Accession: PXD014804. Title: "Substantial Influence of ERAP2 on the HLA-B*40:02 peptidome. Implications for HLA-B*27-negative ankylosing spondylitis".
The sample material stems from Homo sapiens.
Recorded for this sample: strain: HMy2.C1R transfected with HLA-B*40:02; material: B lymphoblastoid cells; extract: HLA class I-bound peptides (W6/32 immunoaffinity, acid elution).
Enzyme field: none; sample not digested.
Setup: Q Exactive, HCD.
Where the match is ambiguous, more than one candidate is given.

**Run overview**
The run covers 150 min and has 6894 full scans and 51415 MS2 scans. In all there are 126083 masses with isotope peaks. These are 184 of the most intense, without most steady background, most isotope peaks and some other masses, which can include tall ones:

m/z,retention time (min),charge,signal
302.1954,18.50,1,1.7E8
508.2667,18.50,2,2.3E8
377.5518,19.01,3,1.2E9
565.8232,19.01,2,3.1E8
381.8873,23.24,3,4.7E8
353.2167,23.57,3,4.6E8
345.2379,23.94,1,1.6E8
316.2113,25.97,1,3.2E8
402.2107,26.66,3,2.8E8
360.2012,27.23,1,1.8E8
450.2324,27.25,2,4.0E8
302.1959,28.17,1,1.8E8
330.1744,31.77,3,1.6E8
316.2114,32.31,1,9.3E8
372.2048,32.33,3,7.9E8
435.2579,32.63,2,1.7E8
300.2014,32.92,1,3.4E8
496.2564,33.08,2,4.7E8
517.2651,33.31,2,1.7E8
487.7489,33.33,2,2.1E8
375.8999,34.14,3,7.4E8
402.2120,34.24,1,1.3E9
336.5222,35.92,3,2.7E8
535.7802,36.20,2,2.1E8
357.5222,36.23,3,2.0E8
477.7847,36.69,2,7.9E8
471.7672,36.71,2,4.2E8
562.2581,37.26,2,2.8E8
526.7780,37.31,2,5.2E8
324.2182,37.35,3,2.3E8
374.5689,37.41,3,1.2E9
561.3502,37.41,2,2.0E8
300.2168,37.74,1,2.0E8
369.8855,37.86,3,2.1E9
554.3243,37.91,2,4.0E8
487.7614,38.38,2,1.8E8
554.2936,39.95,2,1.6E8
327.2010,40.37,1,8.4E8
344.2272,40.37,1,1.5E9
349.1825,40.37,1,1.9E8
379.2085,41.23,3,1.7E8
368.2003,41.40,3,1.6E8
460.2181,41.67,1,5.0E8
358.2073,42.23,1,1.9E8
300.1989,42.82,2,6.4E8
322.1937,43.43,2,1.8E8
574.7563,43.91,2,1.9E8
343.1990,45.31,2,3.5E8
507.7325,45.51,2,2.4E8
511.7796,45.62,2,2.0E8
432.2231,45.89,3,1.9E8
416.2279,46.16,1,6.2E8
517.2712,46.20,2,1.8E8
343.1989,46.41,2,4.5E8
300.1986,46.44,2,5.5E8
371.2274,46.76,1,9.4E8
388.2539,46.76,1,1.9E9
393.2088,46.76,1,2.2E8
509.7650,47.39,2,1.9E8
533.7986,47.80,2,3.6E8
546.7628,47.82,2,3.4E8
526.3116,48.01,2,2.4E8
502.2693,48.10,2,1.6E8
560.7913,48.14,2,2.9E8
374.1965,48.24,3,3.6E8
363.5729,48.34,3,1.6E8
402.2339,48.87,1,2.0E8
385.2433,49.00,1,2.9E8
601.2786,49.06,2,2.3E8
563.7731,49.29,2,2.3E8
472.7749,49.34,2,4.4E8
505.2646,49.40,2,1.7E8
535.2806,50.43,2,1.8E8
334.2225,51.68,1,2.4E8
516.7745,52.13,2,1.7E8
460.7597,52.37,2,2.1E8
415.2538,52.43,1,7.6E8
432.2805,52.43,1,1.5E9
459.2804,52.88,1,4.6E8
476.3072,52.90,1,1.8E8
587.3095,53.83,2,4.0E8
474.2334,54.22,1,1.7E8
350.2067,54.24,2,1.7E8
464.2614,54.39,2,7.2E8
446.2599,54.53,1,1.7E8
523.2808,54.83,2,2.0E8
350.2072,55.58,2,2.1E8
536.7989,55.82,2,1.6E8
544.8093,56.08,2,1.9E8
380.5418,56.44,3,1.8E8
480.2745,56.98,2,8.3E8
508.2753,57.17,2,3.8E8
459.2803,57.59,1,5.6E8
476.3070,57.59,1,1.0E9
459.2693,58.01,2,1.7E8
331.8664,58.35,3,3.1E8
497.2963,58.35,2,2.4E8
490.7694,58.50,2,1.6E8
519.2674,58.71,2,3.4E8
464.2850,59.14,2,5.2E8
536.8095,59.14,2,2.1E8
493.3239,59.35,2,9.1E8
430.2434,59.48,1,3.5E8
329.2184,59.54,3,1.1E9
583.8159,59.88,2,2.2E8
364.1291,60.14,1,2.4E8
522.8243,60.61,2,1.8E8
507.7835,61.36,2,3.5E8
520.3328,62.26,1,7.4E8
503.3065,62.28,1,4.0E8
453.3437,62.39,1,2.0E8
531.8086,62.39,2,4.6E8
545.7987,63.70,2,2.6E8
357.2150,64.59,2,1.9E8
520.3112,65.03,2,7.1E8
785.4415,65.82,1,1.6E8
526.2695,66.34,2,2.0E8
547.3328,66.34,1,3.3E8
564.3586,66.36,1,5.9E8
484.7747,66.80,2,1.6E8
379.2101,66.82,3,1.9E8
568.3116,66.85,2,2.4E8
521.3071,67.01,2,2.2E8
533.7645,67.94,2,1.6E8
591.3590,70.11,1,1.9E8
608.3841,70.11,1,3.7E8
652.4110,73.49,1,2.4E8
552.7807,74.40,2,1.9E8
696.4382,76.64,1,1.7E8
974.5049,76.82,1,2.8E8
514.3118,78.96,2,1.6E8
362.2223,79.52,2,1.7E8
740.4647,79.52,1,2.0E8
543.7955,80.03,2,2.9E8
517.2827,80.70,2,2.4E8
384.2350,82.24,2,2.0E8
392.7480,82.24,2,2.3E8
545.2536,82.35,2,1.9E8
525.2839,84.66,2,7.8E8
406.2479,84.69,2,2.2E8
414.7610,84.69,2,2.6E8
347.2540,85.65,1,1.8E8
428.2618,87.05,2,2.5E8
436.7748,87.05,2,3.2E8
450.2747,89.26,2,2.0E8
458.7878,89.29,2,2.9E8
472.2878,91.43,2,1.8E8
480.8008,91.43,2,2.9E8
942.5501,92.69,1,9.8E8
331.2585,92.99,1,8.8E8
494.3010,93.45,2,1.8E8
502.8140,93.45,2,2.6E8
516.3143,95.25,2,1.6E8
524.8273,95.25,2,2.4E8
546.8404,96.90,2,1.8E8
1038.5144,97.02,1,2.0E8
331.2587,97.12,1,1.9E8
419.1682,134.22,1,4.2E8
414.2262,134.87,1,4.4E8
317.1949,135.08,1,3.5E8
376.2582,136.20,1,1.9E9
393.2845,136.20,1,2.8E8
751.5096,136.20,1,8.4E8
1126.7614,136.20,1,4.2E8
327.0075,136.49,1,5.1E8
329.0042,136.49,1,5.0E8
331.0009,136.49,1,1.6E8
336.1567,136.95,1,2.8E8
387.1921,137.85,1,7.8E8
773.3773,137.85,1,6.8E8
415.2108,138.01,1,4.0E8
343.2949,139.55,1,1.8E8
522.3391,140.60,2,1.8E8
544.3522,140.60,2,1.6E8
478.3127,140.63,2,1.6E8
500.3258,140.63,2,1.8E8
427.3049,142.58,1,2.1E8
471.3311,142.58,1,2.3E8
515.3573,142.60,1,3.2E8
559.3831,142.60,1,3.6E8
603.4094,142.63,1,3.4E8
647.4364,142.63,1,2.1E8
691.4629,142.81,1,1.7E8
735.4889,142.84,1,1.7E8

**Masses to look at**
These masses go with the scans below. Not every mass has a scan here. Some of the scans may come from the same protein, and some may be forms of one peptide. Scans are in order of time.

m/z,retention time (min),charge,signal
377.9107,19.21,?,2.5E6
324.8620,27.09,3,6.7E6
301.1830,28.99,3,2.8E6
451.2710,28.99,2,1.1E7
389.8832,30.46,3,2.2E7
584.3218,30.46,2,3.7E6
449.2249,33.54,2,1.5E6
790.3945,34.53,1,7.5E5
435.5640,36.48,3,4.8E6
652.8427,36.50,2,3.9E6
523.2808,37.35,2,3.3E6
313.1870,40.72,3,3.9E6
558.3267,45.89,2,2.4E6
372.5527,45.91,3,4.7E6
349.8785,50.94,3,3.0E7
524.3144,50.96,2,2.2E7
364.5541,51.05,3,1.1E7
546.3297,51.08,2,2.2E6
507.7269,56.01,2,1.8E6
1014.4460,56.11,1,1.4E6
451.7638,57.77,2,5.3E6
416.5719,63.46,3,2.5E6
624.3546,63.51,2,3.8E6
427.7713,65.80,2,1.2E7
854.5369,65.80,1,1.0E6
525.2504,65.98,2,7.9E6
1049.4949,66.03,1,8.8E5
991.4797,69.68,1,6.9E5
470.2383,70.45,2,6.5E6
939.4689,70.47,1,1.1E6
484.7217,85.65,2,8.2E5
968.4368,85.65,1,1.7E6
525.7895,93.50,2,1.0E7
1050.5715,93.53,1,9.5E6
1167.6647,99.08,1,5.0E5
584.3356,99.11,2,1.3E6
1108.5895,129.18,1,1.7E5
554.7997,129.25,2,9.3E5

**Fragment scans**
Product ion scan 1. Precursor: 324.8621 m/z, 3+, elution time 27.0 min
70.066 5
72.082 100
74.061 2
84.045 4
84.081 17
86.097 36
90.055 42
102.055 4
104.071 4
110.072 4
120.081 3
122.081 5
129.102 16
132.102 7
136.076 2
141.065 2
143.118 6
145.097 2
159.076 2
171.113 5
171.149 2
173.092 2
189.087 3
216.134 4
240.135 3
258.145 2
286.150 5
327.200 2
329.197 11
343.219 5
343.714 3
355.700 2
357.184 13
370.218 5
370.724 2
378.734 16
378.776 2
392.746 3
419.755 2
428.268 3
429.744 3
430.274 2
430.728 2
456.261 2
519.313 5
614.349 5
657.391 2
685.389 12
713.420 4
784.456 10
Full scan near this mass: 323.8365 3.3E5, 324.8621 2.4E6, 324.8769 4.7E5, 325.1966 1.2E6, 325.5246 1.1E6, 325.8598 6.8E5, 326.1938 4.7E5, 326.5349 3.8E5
Hits:
* KEKEVVAVA	0.99
Explained peaks:
72.082 → immonium V
84.045 → immonium E-H2O
84.081 → immonium K-NH3
90.055 → y(1)
102.055 → immonium E
171.113 → y(2)-H2O
240.135 → b(2)-H2O
258.145 → b(2)
614.349 → b(5)
713.420 → b(6)
784.456 → b(7)

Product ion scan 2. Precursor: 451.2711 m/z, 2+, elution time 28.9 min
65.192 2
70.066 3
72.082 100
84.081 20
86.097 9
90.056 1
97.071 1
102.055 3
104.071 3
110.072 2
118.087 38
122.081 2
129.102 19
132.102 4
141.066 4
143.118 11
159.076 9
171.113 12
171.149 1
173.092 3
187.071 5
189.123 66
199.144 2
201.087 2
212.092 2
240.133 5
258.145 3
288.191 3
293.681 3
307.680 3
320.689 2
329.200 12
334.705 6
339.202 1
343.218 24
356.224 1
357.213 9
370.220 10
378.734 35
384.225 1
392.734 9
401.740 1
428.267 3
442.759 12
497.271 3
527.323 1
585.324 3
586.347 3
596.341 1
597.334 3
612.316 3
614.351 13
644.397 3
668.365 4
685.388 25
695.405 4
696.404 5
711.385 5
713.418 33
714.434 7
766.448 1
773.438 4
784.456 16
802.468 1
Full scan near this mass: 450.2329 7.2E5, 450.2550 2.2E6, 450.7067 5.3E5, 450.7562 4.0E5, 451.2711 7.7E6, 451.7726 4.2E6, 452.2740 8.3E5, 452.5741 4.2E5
Relative to scan 1, this peptide measures about 71.04 Da lighter. Shared peaks include that scan's b(2), b(5), b(6) and b(7).
Hits:
* KEKEVVAV	0.99
Explained peaks:
72.082 → immonium V
84.081 → immonium K-NH3
102.055 → immonium E
118.087 → y(1)
171.113 → y(2)-H2O
171.149 → int VV-CO
189.123 → y(2)
199.144 → int VV
240.133 → b(2)-H2O
258.145 → b(2)
288.191 → y(3)
307.680 → b(5)²⁺
357.213 → b(6)²⁺
392.734 → b(7)²⁺
442.759 → prec-NH3²⁺
497.271 → b(4)-H2O
596.341 → b(5)-H2O
614.351 → b(5)
644.397 → y(6)
695.405 → b(6)-H2O
713.418 → b(6)
766.448 → b(7)-H2O
773.438 → y(7)
784.456 → b(7)

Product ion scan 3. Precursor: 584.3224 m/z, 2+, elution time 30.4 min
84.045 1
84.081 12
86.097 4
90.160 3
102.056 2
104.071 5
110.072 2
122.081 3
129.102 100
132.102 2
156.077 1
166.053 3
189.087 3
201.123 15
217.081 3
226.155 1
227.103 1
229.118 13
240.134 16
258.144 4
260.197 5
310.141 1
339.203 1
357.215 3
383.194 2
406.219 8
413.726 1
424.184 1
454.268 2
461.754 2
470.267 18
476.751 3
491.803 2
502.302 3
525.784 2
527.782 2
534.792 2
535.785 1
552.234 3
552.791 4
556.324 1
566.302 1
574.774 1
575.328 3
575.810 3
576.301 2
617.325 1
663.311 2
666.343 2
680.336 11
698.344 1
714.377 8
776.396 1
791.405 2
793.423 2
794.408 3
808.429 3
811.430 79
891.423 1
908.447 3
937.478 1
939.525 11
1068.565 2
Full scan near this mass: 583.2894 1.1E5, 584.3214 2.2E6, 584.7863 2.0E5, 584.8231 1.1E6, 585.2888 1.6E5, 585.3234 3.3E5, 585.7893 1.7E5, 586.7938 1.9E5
Hits:
* VEKPPDNQKL	0.99
Explained peaks:
84.045 → immonium E-H2O
84.081 → immonium K-NH3
86.097 → immonium L/I
102.056 → immonium E
132.102 → y(1)
201.123 → a(2)
226.155 → int KP
229.118 → b(2)
240.134 → int EK-H2O
258.144 → int EK
260.197 → y(2)
310.141 → int PPD
339.203 → b(3)-H2O
357.215 → b(3)
406.219 → y(7)²⁺
424.184 → int PPDN
454.268 → b(4)
461.754 → y(8)-NH3²⁺
470.267 → y(8)²⁺
502.302 → y(4)
525.784 → y(9)-H2O²⁺
534.792 → y(9)²⁺
575.810 → prec-NH3²⁺
617.325 → y(5)
666.343 → b(6)
680.336 → int PPDNQK
714.377 → y(6)
793.423 → y(7)-H2O
794.408 → y(7)-NH3
811.430 → y(7)
891.423 → b(8)-NH3
908.447 → b(8)
939.525 → y(8)
1068.565 → y(9)

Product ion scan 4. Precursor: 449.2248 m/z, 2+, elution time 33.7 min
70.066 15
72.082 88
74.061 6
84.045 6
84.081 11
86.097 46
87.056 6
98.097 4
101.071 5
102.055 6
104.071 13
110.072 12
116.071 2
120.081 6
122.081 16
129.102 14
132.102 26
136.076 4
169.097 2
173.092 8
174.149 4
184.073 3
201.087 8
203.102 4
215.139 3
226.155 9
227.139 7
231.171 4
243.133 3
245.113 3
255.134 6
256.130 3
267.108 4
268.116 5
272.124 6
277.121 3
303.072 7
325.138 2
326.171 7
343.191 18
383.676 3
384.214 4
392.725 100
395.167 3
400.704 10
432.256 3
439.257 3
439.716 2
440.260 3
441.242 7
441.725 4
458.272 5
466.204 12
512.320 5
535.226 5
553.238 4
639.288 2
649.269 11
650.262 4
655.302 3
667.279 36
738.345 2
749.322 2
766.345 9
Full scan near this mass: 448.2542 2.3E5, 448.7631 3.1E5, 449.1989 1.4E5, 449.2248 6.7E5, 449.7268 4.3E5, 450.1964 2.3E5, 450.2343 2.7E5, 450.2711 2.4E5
Hits:
* HEQASNVL	0.99
Explained peaks:
72.082 → immonium V
84.045 → immonium E-H2O
86.097 → immonium L/I
87.056 → immonium N
101.071 → immonium Q
102.055 → immonium E
110.072 → immonium H
132.102 → y(1)
231.171 → y(2)
267.108 → b(2)
268.116 → b(5)-H2O²⁺
277.121 → b(5)²⁺
325.138 → b(6)-H2O²⁺
383.676 → b(7)²⁺
395.167 → b(3)
466.204 → b(4)
535.226 → b(5)-H2O
553.238 → b(5)
639.288 → a(6)
649.269 → b(6)-H2O
650.262 → b(6)-NH3
667.279 → b(6)
749.322 → b(7)-NH3
766.345 → b(7)

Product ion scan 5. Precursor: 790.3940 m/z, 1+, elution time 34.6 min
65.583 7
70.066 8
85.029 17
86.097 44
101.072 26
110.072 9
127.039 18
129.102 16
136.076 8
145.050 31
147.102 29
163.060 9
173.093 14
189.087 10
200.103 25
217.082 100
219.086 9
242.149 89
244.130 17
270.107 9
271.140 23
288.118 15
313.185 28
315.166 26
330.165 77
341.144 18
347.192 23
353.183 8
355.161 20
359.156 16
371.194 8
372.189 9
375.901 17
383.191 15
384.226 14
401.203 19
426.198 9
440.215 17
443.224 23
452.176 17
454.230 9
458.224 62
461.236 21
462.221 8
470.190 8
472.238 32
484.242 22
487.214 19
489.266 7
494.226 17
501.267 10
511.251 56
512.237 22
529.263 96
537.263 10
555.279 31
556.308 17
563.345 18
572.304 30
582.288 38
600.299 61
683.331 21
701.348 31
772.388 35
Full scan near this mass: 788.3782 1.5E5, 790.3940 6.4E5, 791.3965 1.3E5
Hits:
* SELQAATA	0.99
Explained peaks:
86.097 → immonium L/I
101.072 → immonium Q
173.093 → y(2)-H2O
189.087 → a(2)
200.103 → int QA
217.082 → b(2)
242.149 → int LQ
244.130 → y(3)-H2O
271.140 → int QAA
313.185 → int LQA
315.166 → y(4)-H2O
330.165 → b(3)
353.183 → int ELQ-H2O
371.194 → int ELQ
372.189 → int QAAT
384.226 → int LQAA
440.215 → b(4)-H2O
443.224 → y(5)-H2O
458.224 → b(4)
461.236 → y(5)
501.267 → a(5)
511.251 → b(5)-H2O
512.237 → b(5)-NH3
529.263 → b(5)
556.308 → y(6)-H2O
572.304 → a(6)
582.288 → b(6)-H2O
600.299 → b(6)
683.331 → b(7)-H2O
701.348 → b(7)
772.388 → prec-H2O

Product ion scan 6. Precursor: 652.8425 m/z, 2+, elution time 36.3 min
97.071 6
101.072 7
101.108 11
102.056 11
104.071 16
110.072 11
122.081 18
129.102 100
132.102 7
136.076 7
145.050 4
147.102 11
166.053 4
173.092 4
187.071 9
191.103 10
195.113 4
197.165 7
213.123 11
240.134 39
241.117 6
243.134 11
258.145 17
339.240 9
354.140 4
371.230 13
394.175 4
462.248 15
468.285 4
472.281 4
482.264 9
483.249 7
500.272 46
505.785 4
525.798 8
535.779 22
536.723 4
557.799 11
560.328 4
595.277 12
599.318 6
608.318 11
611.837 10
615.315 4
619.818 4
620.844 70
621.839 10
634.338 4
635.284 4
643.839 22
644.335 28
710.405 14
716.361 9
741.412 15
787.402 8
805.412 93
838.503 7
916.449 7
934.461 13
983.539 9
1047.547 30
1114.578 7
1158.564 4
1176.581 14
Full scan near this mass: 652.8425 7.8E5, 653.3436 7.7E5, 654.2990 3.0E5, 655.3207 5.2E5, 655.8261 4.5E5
Hits:
* KELEPLKEM[+15.9949]TA	0.99
Explained peaks:
101.108 → a(1)
102.056 → immonium E
173.092 → y(2)-H2O
191.103 → y(2)
240.134 → b(2)-H2O
241.117 → b(2)-NH3
243.134 → int EL
258.145 → b(2)
339.240 → int PLK
371.230 → b(3)
468.285 → int EPLK
472.281 → a(4)
482.264 → b(4)-H2O
483.249 → b(4)-NH3
500.272 → b(4)
557.799 → b(9)²⁺
595.277 → y(5)
599.318 → b(10)-H2O²⁺
608.318 → b(10)²⁺
615.315 → int PLKEM[+15.9949]
620.844 → prec-CH4SO²⁺
643.839 → prec-H2O²⁺
644.335 → prec-NH3²⁺
710.405 → b(6)
716.361 → int PLKEM[+15.9949]T
741.412 → y(7)-CH4SO
787.402 → y(7)-H2O
805.412 → y(7)
838.503 → b(7)
916.449 → y(8)-H2O
934.461 → y(8)
983.539 → y(9)-CH4SO
1047.547 → y(9)
1114.578 → b(9)
1158.564 → y(10)-H2O
1176.581 → y(10)

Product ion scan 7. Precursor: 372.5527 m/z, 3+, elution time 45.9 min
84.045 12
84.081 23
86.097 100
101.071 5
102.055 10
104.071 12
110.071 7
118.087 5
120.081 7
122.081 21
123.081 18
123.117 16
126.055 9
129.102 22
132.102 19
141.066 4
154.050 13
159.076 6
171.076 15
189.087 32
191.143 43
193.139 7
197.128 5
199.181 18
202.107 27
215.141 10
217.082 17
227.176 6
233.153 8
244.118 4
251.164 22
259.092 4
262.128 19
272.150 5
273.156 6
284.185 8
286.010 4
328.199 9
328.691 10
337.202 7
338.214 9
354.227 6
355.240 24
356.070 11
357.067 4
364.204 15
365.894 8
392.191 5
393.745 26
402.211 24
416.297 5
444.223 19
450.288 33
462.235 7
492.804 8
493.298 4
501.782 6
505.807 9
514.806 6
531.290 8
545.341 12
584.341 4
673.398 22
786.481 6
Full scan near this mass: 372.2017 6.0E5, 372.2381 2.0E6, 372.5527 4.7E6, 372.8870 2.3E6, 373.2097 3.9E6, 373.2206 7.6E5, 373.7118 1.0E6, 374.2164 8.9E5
Hits:
* SELLQEKRL	0.99
Explained peaks:
84.045 → immonium E-H2O
84.081 → immonium K-NH3
86.097 → immonium L/I
101.071 → immonium Q
102.055 → immonium E
132.102 → y(1)
189.087 → a(2)
217.082 → b(2)
328.199 → y(5)-H2O²⁺
328.691 → y(5)-NH3²⁺
337.202 → y(5)²⁺
393.745 → y(6)²⁺
416.297 → y(3)
450.288 → y(7)²⁺
505.807 → y(8)-H2O²⁺
514.806 → y(8)²⁺
545.341 → y(4)
673.398 → y(5)
786.481 → y(6)

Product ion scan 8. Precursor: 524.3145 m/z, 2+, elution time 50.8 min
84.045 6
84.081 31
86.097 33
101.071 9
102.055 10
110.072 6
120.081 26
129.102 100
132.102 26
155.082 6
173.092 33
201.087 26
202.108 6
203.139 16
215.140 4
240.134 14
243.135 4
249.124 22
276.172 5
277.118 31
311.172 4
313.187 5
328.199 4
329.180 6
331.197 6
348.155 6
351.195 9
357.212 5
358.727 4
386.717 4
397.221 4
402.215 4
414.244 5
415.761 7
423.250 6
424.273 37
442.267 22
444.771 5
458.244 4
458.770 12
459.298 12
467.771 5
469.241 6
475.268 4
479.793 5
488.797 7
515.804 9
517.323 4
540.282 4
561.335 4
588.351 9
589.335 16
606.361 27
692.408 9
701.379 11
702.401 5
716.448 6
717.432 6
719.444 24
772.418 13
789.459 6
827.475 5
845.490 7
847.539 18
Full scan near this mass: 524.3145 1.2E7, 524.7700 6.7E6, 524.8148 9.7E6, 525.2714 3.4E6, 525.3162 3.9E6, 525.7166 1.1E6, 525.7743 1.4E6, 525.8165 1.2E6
Hits:
* AEKLFKQAL	0.99
Explained peaks:
84.045 → immonium E-H2O
84.081 → immonium K-NH3
86.097 → immonium L/I
101.071 → immonium Q
102.055 → immonium E
120.081 → immonium F
132.102 → y(1)
173.092 → a(2)
201.087 → b(2)
203.139 → y(2)
276.172 → int FK
311.172 → b(3)-H2O
313.187 → y(3)-H2O
328.199 → int KQA
329.180 → b(3)
331.197 → y(3)
414.244 → b(7)-H2O²⁺
415.761 → y(7)-NH3²⁺
423.250 → b(7)²⁺
424.273 → y(7)²⁺
442.267 → b(4)
458.770 → b(8)²⁺
459.298 → y(4)
475.268 → int FKQA
479.793 → y(8)-H2O²⁺
488.797 → y(8)²⁺
515.804 → prec-NH3²⁺
589.335 → b(5)
606.361 → y(5)
717.432 → b(6)
719.444 → y(6)
827.475 → b(7)-H2O
845.490 → b(7)
847.539 → y(7)

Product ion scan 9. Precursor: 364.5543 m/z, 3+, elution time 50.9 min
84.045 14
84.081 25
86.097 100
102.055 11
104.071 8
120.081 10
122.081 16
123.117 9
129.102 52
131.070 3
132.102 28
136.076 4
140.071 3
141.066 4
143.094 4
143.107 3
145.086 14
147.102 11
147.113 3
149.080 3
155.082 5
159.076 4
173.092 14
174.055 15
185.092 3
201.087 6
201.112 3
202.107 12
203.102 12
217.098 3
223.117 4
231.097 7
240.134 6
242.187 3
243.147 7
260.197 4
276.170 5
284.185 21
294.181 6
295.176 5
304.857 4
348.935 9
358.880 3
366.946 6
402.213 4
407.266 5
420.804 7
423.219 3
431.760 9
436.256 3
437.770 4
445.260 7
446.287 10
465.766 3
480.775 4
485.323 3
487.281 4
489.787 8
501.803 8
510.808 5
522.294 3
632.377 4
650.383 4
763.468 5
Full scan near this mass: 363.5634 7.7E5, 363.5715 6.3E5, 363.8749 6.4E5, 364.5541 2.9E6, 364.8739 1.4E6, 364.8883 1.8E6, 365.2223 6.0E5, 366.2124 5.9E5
Hits:
* AEKLKDFKI	0.99
Explained peaks:
84.045 → immonium E-H2O
84.081 → immonium K-NH3
86.097 → immonium L/I
102.055 → immonium E
120.081 → immonium F
132.102 → y(1)
173.092 → a(2)
201.087 → b(2)
242.187 → y(2)-H2O
260.197 → y(2)
358.880 → prec-NH3³⁺
407.266 → y(3)
437.770 → y(7)-NH3²⁺
446.287 → y(7)²⁺
480.775 → b(8)²⁺
501.803 → y(8)-H2O²⁺
510.808 → y(8)²⁺
522.294 → y(4)
632.377 → y(5)-H2O
650.383 → y(5)
763.468 → y(6)

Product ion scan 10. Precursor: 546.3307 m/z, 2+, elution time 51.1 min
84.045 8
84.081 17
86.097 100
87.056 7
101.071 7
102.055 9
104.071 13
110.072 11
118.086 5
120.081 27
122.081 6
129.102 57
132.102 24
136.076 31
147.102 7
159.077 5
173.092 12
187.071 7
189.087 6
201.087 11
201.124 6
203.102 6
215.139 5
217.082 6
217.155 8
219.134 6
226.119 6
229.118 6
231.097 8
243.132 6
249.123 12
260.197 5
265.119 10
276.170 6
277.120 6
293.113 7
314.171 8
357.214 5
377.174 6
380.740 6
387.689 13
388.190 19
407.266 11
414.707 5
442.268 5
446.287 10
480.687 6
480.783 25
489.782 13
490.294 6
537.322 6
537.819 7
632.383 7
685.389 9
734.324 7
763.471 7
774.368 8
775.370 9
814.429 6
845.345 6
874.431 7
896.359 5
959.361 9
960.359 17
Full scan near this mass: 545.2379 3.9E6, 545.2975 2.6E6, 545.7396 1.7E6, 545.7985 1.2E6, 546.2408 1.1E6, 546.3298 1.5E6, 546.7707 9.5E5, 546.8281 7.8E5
The same neutral mass as scan 9, in a different charge state and at about the same time. The peaks in common include that scan's b(2), b(8)²⁺, y(1), y(2), y(3), y(6) and y(7)²⁺.
Hits:
* AEKLKDFKI	0.90
Explained peaks:
84.045 → immonium E-H2O
84.081 → immonium K-NH3
86.097 → immonium L/I
102.055 → immonium E
120.081 → immonium F
132.102 → y(1)
173.092 → a(2)
201.087 → b(2)
260.197 → y(2)
357.214 → int LKD
407.266 → y(3)
442.268 → b(4)
446.287 → y(7)²⁺
480.783 → b(8)²⁺
537.322 → prec-H2O²⁺
537.819 → prec-NH3²⁺
632.383 → y(5)-H2O
685.389 → b(6)
763.471 → y(6)

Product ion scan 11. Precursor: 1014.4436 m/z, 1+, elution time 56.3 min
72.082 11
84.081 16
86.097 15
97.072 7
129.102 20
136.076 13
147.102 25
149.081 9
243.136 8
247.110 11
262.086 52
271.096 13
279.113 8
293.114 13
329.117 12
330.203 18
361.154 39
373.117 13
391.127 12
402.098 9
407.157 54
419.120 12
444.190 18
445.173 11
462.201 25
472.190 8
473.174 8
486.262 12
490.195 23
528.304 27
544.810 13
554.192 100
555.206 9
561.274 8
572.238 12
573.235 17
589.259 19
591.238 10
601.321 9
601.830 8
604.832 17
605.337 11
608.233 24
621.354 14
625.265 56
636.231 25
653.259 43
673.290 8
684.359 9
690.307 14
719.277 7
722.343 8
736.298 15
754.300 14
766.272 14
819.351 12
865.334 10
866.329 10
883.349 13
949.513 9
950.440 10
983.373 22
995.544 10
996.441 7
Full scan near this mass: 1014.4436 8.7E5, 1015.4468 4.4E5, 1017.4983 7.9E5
Hits:
* YENM[+15.9949]VTEI	0.99
Explained peaks:
72.082 → immonium V
86.097 → immonium L/I
136.076 → immonium Y
243.136 → y(2)-H2O
293.114 → b(2)
361.154 → int NM[+15.9949]V
373.117 → int ENM[+15.9949]-H2O
391.127 → int ENM[+15.9949]
407.157 → b(3)
462.201 → int NM[+15.9949]VT
490.195 → b(4)-CH4SO
554.192 → b(4)
589.259 → b(5)-CH4SO
625.265 → a(5)
636.231 → b(5)-NH3
653.259 → b(5)
690.307 → b(6)-CH4SO
722.343 → y(6)
736.298 → b(6)-H2O
754.300 → b(6)
819.351 → b(7)-CH4SO
865.334 → b(7)-H2O
866.329 → b(7)-NH3
883.349 → b(7)
996.441 → prec-H2O

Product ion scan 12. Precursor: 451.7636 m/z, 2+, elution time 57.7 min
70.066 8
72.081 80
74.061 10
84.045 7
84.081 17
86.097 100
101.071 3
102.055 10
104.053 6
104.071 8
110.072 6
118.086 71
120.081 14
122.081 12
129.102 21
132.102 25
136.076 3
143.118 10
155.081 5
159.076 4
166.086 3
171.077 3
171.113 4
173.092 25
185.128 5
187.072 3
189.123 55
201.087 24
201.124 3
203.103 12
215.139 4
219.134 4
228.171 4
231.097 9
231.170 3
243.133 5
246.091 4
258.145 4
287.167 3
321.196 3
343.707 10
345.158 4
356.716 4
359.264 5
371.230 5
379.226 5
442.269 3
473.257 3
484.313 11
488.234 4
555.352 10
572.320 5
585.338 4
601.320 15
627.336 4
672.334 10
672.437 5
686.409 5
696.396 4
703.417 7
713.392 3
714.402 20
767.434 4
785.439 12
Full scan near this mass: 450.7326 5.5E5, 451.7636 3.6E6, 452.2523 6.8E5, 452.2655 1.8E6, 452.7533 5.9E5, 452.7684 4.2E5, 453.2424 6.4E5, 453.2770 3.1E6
Hits:
* TEKELLAV	0.99
Explained peaks:
72.081 → immonium V
74.061 → a(1)
84.045 → immonium E-H2O
84.081 → immonium K-NH3
86.097 → immonium L/I
102.055 → immonium E
118.086 → y(1)
171.113 → y(2)-H2O
185.128 → int LA
189.123 → y(2)
203.103 → a(2)
215.139 → int EL-CO
231.097 → b(2)
243.133 → int EL
258.145 → int EK
371.230 → int KEL
484.313 → int KELL
488.234 → b(4)
601.320 → b(5)
686.409 → a(6)
696.396 → b(6)-H2O
714.402 → b(6)
767.434 → b(7)-H2O
785.439 → b(7)

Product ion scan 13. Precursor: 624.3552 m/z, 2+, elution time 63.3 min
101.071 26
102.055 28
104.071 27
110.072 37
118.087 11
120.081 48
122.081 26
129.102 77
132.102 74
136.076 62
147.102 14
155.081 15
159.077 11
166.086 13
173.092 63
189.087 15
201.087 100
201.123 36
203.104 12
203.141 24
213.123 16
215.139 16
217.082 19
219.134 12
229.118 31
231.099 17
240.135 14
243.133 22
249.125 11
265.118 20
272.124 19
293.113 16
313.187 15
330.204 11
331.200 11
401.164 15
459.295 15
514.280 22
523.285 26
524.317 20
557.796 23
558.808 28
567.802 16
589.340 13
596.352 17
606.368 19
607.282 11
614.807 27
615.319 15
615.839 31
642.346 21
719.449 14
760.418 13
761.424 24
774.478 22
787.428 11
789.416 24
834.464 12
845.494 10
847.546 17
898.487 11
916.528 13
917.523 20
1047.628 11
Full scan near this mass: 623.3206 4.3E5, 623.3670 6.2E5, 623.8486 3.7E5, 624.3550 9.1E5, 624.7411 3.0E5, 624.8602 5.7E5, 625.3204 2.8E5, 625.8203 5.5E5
Compared with scan 8, the neutral mass is about 200.08 Da heavier. Shared peaks include that scan's b(2), y(1), y(2), y(3), y(4), y(5), y(6) and y(7). Moved by the same mass, divided by the ion's charge: scan 8's b(4) to 642.346 (b(6) here), b(5) to 789.416 (b(7) here), b(6) to 917.523 (b(8) here), b(7)²⁺ to 523.285 (b(9)²⁺ here), b(8)²⁺ to 558.808 (b(10)²⁺ here).
Hits:
* AEAEKLFKQAL	0.99
Explained peaks:
101.071 → immonium Q
102.055 → immonium E
120.081 → immonium F
132.102 → y(1)
173.092 → a(2)
201.087 → b(2)
203.141 → y(2)
272.124 → b(3)
313.187 → y(3)-H2O
331.200 → y(3)
401.164 → b(4)
459.295 → y(4)
514.280 → b(9)-H2O²⁺
523.285 → b(9)²⁺
524.317 → y(9)²⁺
558.808 → b(10)²⁺
589.340 → y(5)-NH3
606.368 → y(5)
615.839 → prec-NH3²⁺
642.346 → b(6)
719.449 → y(6)
761.424 → a(7)
789.416 → b(7)
847.546 → y(7)
917.523 → b(8)
1047.628 → y(9)

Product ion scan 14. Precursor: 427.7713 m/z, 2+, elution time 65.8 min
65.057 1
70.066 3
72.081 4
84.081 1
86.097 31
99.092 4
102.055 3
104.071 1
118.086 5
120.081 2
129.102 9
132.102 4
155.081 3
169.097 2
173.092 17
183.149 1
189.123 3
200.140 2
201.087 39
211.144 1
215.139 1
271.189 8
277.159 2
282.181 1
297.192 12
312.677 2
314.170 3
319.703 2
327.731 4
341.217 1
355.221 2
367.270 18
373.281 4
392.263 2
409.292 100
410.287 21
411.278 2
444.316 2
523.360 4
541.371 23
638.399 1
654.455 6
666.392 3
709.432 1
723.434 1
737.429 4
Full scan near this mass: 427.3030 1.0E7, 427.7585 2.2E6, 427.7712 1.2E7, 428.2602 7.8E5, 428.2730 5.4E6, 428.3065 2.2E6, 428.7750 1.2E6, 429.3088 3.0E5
Hits:
* AELPAKIL	0.99
Explained peaks:
70.066 → immonium P
84.081 → immonium K-NH3
86.097 → immonium L/I
102.055 → immonium E
132.102 → y(1)
173.092 → a(2)
201.087 → b(2)
271.189 → y(5)²⁺
282.181 → int LPA
297.192 → int PAK
314.170 → b(3)
327.731 → y(6)²⁺
373.281 → y(3)
444.316 → y(4)
541.371 → y(5)
654.455 → y(6)
723.434 → b(7)

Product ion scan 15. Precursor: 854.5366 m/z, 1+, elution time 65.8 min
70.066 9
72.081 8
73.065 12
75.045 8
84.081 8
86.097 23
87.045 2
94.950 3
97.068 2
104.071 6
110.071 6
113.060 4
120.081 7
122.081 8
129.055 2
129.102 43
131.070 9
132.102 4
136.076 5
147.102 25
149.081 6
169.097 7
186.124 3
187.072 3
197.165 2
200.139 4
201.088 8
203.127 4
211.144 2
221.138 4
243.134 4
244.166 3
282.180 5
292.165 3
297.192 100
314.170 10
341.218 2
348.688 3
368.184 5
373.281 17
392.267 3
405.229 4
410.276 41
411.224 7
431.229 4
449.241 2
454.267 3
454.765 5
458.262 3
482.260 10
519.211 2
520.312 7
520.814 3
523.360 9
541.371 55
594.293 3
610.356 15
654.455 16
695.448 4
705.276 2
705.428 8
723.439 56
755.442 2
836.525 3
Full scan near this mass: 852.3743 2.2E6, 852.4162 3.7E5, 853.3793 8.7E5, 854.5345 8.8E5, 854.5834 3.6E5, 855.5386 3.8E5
The same neutral mass as scan 14, at another charge and at about the same time. The peaks in common include scan 14's b(2), b(3), b(7), y(1), y(3), y(5) and y(6).
Hits:
* AELPAKIL	0.99
Explained peaks:
70.066 → immonium P
84.081 → immonium K-NH3
86.097 → immonium L/I
132.102 → y(1)
201.088 → b(2)
282.180 → int LPA
297.192 → int PAK
314.170 → b(3)
373.281 → y(3)
410.276 → int LPAK
411.224 → b(4)
454.267 → a(5)
482.260 → b(5)
541.371 → y(5)
610.356 → b(6)
654.455 → y(6)
695.448 → a(7)
705.428 → b(7)-H2O
723.439 → b(7)
836.525 → prec-H2O

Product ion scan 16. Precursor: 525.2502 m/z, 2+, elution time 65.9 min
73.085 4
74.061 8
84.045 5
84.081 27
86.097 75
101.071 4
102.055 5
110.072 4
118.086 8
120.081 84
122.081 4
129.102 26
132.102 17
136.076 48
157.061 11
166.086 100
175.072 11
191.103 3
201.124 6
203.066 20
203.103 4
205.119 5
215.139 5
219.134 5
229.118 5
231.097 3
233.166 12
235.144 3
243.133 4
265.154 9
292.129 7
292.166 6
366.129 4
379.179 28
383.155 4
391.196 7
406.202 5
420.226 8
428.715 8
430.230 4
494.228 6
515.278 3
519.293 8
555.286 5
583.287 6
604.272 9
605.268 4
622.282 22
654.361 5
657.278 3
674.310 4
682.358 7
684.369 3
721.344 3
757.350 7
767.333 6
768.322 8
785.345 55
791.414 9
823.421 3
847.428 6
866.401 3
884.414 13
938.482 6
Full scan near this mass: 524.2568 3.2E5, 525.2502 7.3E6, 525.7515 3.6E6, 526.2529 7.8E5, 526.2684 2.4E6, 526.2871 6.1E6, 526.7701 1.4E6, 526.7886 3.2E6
Hits:
* SDYKQYVF	0.99
Explained peaks:
84.045 → immonium Q-NH3
84.081 → immonium K-NH3
101.071 → immonium Q
120.081 → immonium F
136.076 → immonium Y
166.086 → y(1)
175.072 → a(2)
203.066 → b(2)
265.154 → y(2)
292.129 → int QY
292.166 → int YK
366.129 → b(3)
391.196 → int QYV
420.226 → int YKQ
494.228 → b(4)
519.293 → int KQYV
583.287 → int YKQY
604.272 → b(5)-H2O
622.282 → b(5)
684.369 → y(5)
757.350 → a(6)
767.333 → b(6)-H2O
768.322 → b(6)-NH3
785.345 → b(6)
847.428 → y(6)
866.401 → b(7)-H2O
884.414 → b(7)

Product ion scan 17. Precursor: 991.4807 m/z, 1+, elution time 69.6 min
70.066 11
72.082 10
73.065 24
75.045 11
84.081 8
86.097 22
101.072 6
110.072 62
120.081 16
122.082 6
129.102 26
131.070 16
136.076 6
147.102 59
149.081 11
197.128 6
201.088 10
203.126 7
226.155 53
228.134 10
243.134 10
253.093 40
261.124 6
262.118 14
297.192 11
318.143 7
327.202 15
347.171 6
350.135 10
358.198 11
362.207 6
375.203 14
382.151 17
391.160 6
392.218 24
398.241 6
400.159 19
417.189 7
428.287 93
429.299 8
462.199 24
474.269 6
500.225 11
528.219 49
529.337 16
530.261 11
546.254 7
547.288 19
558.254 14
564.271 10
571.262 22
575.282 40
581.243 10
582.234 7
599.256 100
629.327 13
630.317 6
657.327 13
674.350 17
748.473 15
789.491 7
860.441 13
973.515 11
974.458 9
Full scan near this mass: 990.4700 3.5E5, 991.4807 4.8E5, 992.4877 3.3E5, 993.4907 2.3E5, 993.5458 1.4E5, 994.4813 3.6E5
Hits:
* AEFNLVNNA	0.90
Explained peaks:
72.082 → immonium V
86.097 → immonium L/I
120.081 → immonium F
201.088 → b(2)
318.143 → y(3)
462.199 → b(4)
547.288 → a(5)
558.254 → b(5)-NH3
575.282 → b(5)
657.327 → b(6)-NH3
674.350 → b(6)
974.458 → prec-NH3

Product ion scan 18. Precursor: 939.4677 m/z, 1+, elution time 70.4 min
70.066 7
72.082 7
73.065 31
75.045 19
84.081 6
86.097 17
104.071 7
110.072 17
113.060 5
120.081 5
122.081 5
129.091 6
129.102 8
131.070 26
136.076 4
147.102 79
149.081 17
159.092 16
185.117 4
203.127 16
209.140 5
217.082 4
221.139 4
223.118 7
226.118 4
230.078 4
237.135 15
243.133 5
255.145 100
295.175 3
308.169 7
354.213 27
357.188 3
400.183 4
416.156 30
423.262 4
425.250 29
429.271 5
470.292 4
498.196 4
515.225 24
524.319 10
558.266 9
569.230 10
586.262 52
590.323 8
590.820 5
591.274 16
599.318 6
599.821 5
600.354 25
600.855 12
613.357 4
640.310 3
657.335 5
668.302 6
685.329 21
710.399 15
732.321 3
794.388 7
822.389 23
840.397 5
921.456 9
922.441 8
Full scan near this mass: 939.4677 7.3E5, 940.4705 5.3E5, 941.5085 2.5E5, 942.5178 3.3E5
Hits:
* NDWVAVHV	0.99
Explained peaks:
72.082 → immonium V
110.072 → immonium H
159.092 → immonium W
230.078 → b(2)
237.135 → y(2)-H2O
255.145 → y(2)
308.169 → int AVH
354.213 → y(3)
416.156 → b(3)
425.250 → y(4)
498.196 → b(4)-NH3
515.225 → b(4)
524.319 → y(5)
558.266 → a(5)
569.230 → b(5)-NH3
586.262 → b(5)
657.335 → a(6)
668.302 → b(6)-NH3
685.329 → b(6)
710.399 → y(6)
794.388 → a(7)
822.389 → b(7)
921.456 → prec-H2O
922.441 → prec-NH3

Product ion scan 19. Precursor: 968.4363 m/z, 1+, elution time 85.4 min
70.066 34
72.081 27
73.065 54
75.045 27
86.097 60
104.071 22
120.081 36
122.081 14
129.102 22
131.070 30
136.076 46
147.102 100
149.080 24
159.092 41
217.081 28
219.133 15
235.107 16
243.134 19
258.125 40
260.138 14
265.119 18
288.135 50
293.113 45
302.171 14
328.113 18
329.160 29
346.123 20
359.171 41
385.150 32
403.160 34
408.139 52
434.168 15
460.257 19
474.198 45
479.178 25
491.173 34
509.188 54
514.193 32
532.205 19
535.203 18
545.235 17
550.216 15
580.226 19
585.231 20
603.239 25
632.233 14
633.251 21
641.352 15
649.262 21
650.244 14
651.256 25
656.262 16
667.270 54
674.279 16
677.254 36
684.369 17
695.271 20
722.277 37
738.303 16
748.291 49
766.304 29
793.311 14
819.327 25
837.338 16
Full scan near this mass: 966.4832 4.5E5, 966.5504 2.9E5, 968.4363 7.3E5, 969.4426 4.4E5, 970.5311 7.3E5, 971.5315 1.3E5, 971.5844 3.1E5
Hits:
* YEDTWAAL	0.99
Explained peaks:
86.097 → immonium L/I
136.076 → immonium Y
159.092 → immonium W
265.119 → a(2)
293.113 → b(2)
328.113 → int EDT-H2O
329.160 → int WAA
346.123 → int EDT
359.171 → int TWA
385.150 → int DTW-H2O
403.160 → int DTW
408.139 → b(3)
460.257 → y(4)
474.198 → int DTWA
491.173 → b(4)-H2O
509.188 → b(4)
532.205 → int EDTW
667.270 → a(5)
677.254 → b(5)-H2O
695.271 → b(5)
748.291 → b(6)-H2O
766.304 → b(6)
819.327 → b(7)-H2O
837.338 → b(7)

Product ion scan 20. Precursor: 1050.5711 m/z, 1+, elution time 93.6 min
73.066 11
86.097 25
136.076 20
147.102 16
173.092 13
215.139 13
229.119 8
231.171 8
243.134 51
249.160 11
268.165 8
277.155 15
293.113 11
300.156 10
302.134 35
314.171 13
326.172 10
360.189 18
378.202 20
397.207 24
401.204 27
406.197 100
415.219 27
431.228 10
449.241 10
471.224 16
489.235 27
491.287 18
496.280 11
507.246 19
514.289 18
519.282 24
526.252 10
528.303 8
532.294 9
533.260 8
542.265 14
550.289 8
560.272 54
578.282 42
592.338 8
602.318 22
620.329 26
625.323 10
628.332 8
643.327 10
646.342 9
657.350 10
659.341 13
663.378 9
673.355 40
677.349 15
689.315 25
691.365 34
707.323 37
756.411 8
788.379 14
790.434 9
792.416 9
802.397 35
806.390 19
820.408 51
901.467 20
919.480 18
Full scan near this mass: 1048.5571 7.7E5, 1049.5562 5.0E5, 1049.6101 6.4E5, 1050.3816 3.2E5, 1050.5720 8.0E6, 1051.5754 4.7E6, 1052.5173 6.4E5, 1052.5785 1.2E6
Hits:
* LEYLTAEVL	0.98
Explained peaks:
86.097 → immonium L/I
136.076 → immonium Y
173.092 → int TA
215.139 → a(2)
229.119 → int EV
231.171 → y(2)
243.134 → b(2)
249.160 → int YL-CO
277.155 → int YL
293.113 → int EY
300.156 → int AEV
302.134 → int TAE
378.202 → a(3)
401.204 → int TAEV
406.197 → b(3)
415.219 → int LTAE
449.241 → int YLTA
491.287 → a(4)
507.246 → int EYLT
514.289 → y(5)-H2O
519.282 → b(4)
532.294 → y(5)
592.338 → a(5)
602.318 → b(5)-H2O
620.329 → b(5)
673.355 → b(6)-H2O
691.365 → b(6)
790.434 → y(7)-H2O
792.416 → a(7)
802.397 → b(7)-H2O
820.408 → b(7)
901.467 → b(8)-H2O
919.480 → b(8)

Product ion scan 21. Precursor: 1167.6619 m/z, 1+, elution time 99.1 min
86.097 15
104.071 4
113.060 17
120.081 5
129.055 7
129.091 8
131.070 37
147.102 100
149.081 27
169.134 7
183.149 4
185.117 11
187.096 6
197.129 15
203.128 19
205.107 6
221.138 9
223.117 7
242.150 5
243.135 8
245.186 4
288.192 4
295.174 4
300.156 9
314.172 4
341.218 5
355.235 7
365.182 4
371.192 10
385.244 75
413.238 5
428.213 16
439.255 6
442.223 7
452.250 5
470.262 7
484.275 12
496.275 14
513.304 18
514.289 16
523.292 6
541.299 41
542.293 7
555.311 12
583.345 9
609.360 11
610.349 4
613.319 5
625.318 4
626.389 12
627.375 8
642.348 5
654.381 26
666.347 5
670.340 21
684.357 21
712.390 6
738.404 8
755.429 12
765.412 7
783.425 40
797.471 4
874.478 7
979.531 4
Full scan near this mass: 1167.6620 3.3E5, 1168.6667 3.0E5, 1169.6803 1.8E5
Hits:
* AEVAGILEPVGL	0.99
Explained peaks:
86.097 → immonium L/I
242.150 → int AGI
288.192 → y(3)
300.156 → b(3)
341.218 → int VAGI
355.235 → int AGIL
371.192 → b(4)
385.244 → y(4)
413.238 → int GILE
428.213 → b(5)
439.255 → int LEPV
513.304 → a(6)
514.289 → y(5)
523.292 → b(6)-H2O
541.299 → b(6)
609.360 → y(6)-H2O
626.389 → a(7)
627.375 → y(6)
654.381 → b(7)
755.429 → a(8)
765.412 → b(8)-H2O
783.425 → b(8)
797.471 → y(8)

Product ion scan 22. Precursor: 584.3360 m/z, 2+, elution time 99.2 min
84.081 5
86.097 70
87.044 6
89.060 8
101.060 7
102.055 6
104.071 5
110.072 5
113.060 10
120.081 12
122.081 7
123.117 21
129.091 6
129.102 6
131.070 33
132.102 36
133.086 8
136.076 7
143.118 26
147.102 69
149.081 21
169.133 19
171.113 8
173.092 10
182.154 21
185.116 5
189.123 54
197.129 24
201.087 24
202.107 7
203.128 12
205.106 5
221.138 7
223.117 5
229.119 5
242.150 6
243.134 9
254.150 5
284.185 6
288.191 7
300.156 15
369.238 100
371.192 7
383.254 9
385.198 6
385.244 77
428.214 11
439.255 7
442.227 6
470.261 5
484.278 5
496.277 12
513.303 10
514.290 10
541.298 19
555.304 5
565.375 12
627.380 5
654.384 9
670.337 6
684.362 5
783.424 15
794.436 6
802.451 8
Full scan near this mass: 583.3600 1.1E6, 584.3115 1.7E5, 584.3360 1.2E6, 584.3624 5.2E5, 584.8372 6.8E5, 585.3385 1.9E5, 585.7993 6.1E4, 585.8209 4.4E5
The same neutral mass as scan 21, in a different charge state and at about the same time. Shared peaks include that scan's b(4), b(5), b(6), b(7), b(8), y(3), y(4) and y(5).
Hits:
* AEVAGILEPVGL	0.99
Explained peaks:
86.097 → immonium L/I
102.055 → immonium E
132.102 → y(1)
171.113 → y(2)-H2O
173.092 → a(2)
189.123 → y(2)
201.087 → b(2)
242.150 → int AGI
254.150 → int PVG
288.191 → y(3)
300.156 → b(3)
371.192 → b(4)
385.244 → y(4)
428.214 → b(5)
439.255 → int LEPV
496.277 → y(5)-H2O
513.303 → a(6)
514.290 → y(5)
541.298 → b(6)
654.384 → b(7)
783.424 → b(8)

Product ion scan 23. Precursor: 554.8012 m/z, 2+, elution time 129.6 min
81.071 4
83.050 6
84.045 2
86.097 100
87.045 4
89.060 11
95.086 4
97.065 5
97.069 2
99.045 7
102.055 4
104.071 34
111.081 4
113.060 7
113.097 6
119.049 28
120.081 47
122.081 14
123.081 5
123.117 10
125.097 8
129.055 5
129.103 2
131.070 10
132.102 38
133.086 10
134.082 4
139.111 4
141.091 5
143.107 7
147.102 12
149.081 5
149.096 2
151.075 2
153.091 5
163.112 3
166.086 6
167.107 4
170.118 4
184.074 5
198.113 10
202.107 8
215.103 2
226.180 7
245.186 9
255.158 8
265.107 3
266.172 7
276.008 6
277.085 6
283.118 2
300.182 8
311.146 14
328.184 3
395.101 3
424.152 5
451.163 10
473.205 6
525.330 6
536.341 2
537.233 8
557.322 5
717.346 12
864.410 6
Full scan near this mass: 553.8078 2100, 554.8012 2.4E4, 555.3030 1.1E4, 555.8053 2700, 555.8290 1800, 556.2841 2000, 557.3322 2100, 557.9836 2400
Hits:
* VDILM[+15.9949]EFLL	0.95
Explained peaks:
84.045 → immonium E-H2O
86.097 → immonium L/I
102.055 → immonium E
120.081 → immonium F
132.102 → y(1)
215.103 → b(2)
245.186 → y(2)
328.184 → b(3)
424.152 → int M[+15.9949]EF
537.233 → int LM[+15.9949]EF
717.346 → b(6)
864.410 → b(7)

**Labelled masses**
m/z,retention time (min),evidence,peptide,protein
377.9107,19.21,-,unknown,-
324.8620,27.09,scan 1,KEKEVVAVA,SMG1
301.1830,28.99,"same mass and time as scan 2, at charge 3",KEKEVVAV,SMG1
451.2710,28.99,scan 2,KEKEVVAV,SMG1
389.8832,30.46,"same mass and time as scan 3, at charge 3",VEKPPDNQKL,THOC2
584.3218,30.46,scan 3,VEKPPDNQKL,THOC2
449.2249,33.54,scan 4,HEQASNVL,THOC2
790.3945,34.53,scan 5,SELQAATA,THAP11
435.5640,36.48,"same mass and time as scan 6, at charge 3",KELEPLKEM[+15.9949]TA,MOB3A
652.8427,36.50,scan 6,KELEPLKEM[+15.9949]TA,MOB3A
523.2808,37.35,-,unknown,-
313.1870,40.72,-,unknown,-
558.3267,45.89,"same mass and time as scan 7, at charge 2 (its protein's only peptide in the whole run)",SELLQEKRL,SNAPC4 (rests on one peptide)
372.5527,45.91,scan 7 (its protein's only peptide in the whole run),SELLQEKRL,SNAPC4 (rests on one peptide)
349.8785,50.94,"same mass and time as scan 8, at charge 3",AEKLFKQAL,ST7
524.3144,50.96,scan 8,AEKLFKQAL,ST7
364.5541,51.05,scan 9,AEKLKDFKI,API5
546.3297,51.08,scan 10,AEKLKDFKI,API5
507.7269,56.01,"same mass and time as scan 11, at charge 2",YENM[+15.9949]VTEI,RAD23B
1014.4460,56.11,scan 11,YENM[+15.9949]VTEI,RAD23B
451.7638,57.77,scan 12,TEKELLAV,FLOT2
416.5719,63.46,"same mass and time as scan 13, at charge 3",AEAEKLFKQAL,ST7
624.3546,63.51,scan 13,AEAEKLFKQAL,ST7
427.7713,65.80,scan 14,AELPAKIL,ZWINT
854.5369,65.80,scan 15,AELPAKIL,ZWINT
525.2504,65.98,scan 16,SDYKQYVF,FLOT2
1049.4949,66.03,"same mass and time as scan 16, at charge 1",SDYKQYVF,FLOT2
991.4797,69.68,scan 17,AEFNLVNNA,API5
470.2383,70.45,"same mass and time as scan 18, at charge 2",NDWVAVHV,MOB3A (or a close relative)
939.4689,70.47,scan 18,NDWVAVHV,MOB3A (or a close relative)
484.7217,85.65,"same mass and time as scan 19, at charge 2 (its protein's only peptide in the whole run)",YEDTWAAL,DTNBP1 (rests on one peptide)
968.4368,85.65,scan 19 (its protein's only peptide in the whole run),YEDTWAAL,DTNBP1 (rests on one peptide)
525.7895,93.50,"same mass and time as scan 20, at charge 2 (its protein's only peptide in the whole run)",LEYLTAEVL,H2AZ1 (or a close relative) (rests on one peptide)
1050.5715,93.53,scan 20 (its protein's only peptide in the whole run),LEYLTAEVL,H2AZ1 (or a close relative) (rests on one peptide)
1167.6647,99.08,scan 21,AEVAGILEPVGL,ZWINT
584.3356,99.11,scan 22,AEVAGILEPVGL,ZWINT
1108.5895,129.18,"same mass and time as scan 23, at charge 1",VDILM[+15.9949]EFLL,UQCRC2
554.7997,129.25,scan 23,VDILM[+15.9949]EFLL,UQCRC2

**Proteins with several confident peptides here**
- Scans 1 and 2: 2 peptides of Serine/threonine-protein kinase SMG1 (SMG1, Q96Q15). These scans cover residues 537-545 of its 3661 residues.
- Scans 3 and 4: 2 peptides of THO complex subunit 2 (THOC2, Q8NI27). These scans cover residues 63-70 and 337-346 of its 1593 residues.
- Scans 6 and 18: 2 peptides of MOB kinase activator 3A (MOB3A, Q96BX8). These scans cover residues 58-65 and 203-213 of its 217 residues. 1 of the peptides could also come from a close relative.
- Scans 8 and 13: 2 peptides of Suppressor of tumorigenicity 7 protein (ST7, Q9NRC1). These scans cover residues 254-264 of its 585 residues.
- Scans 9, 10 and 17: 2 peptides of Apoptosis inhibitor 5 (API5, Q9BZZ5). These scans cover residues 112-120 and 367-375 of its 524 residues.
- Scans 12 and 16: 2 peptides of Flotillin-2 (FLOT2, Q14254). These scans cover residues 22-29 and 79-86 of its 428 residues.
- Scans 14, 15, 21 and 22: 2 peptides of Outer kinetochore KNL1 complex subunit ZWINT (ZWINT, O95229). These scans cover residues 17-28 and 32-39 of its 277 residues.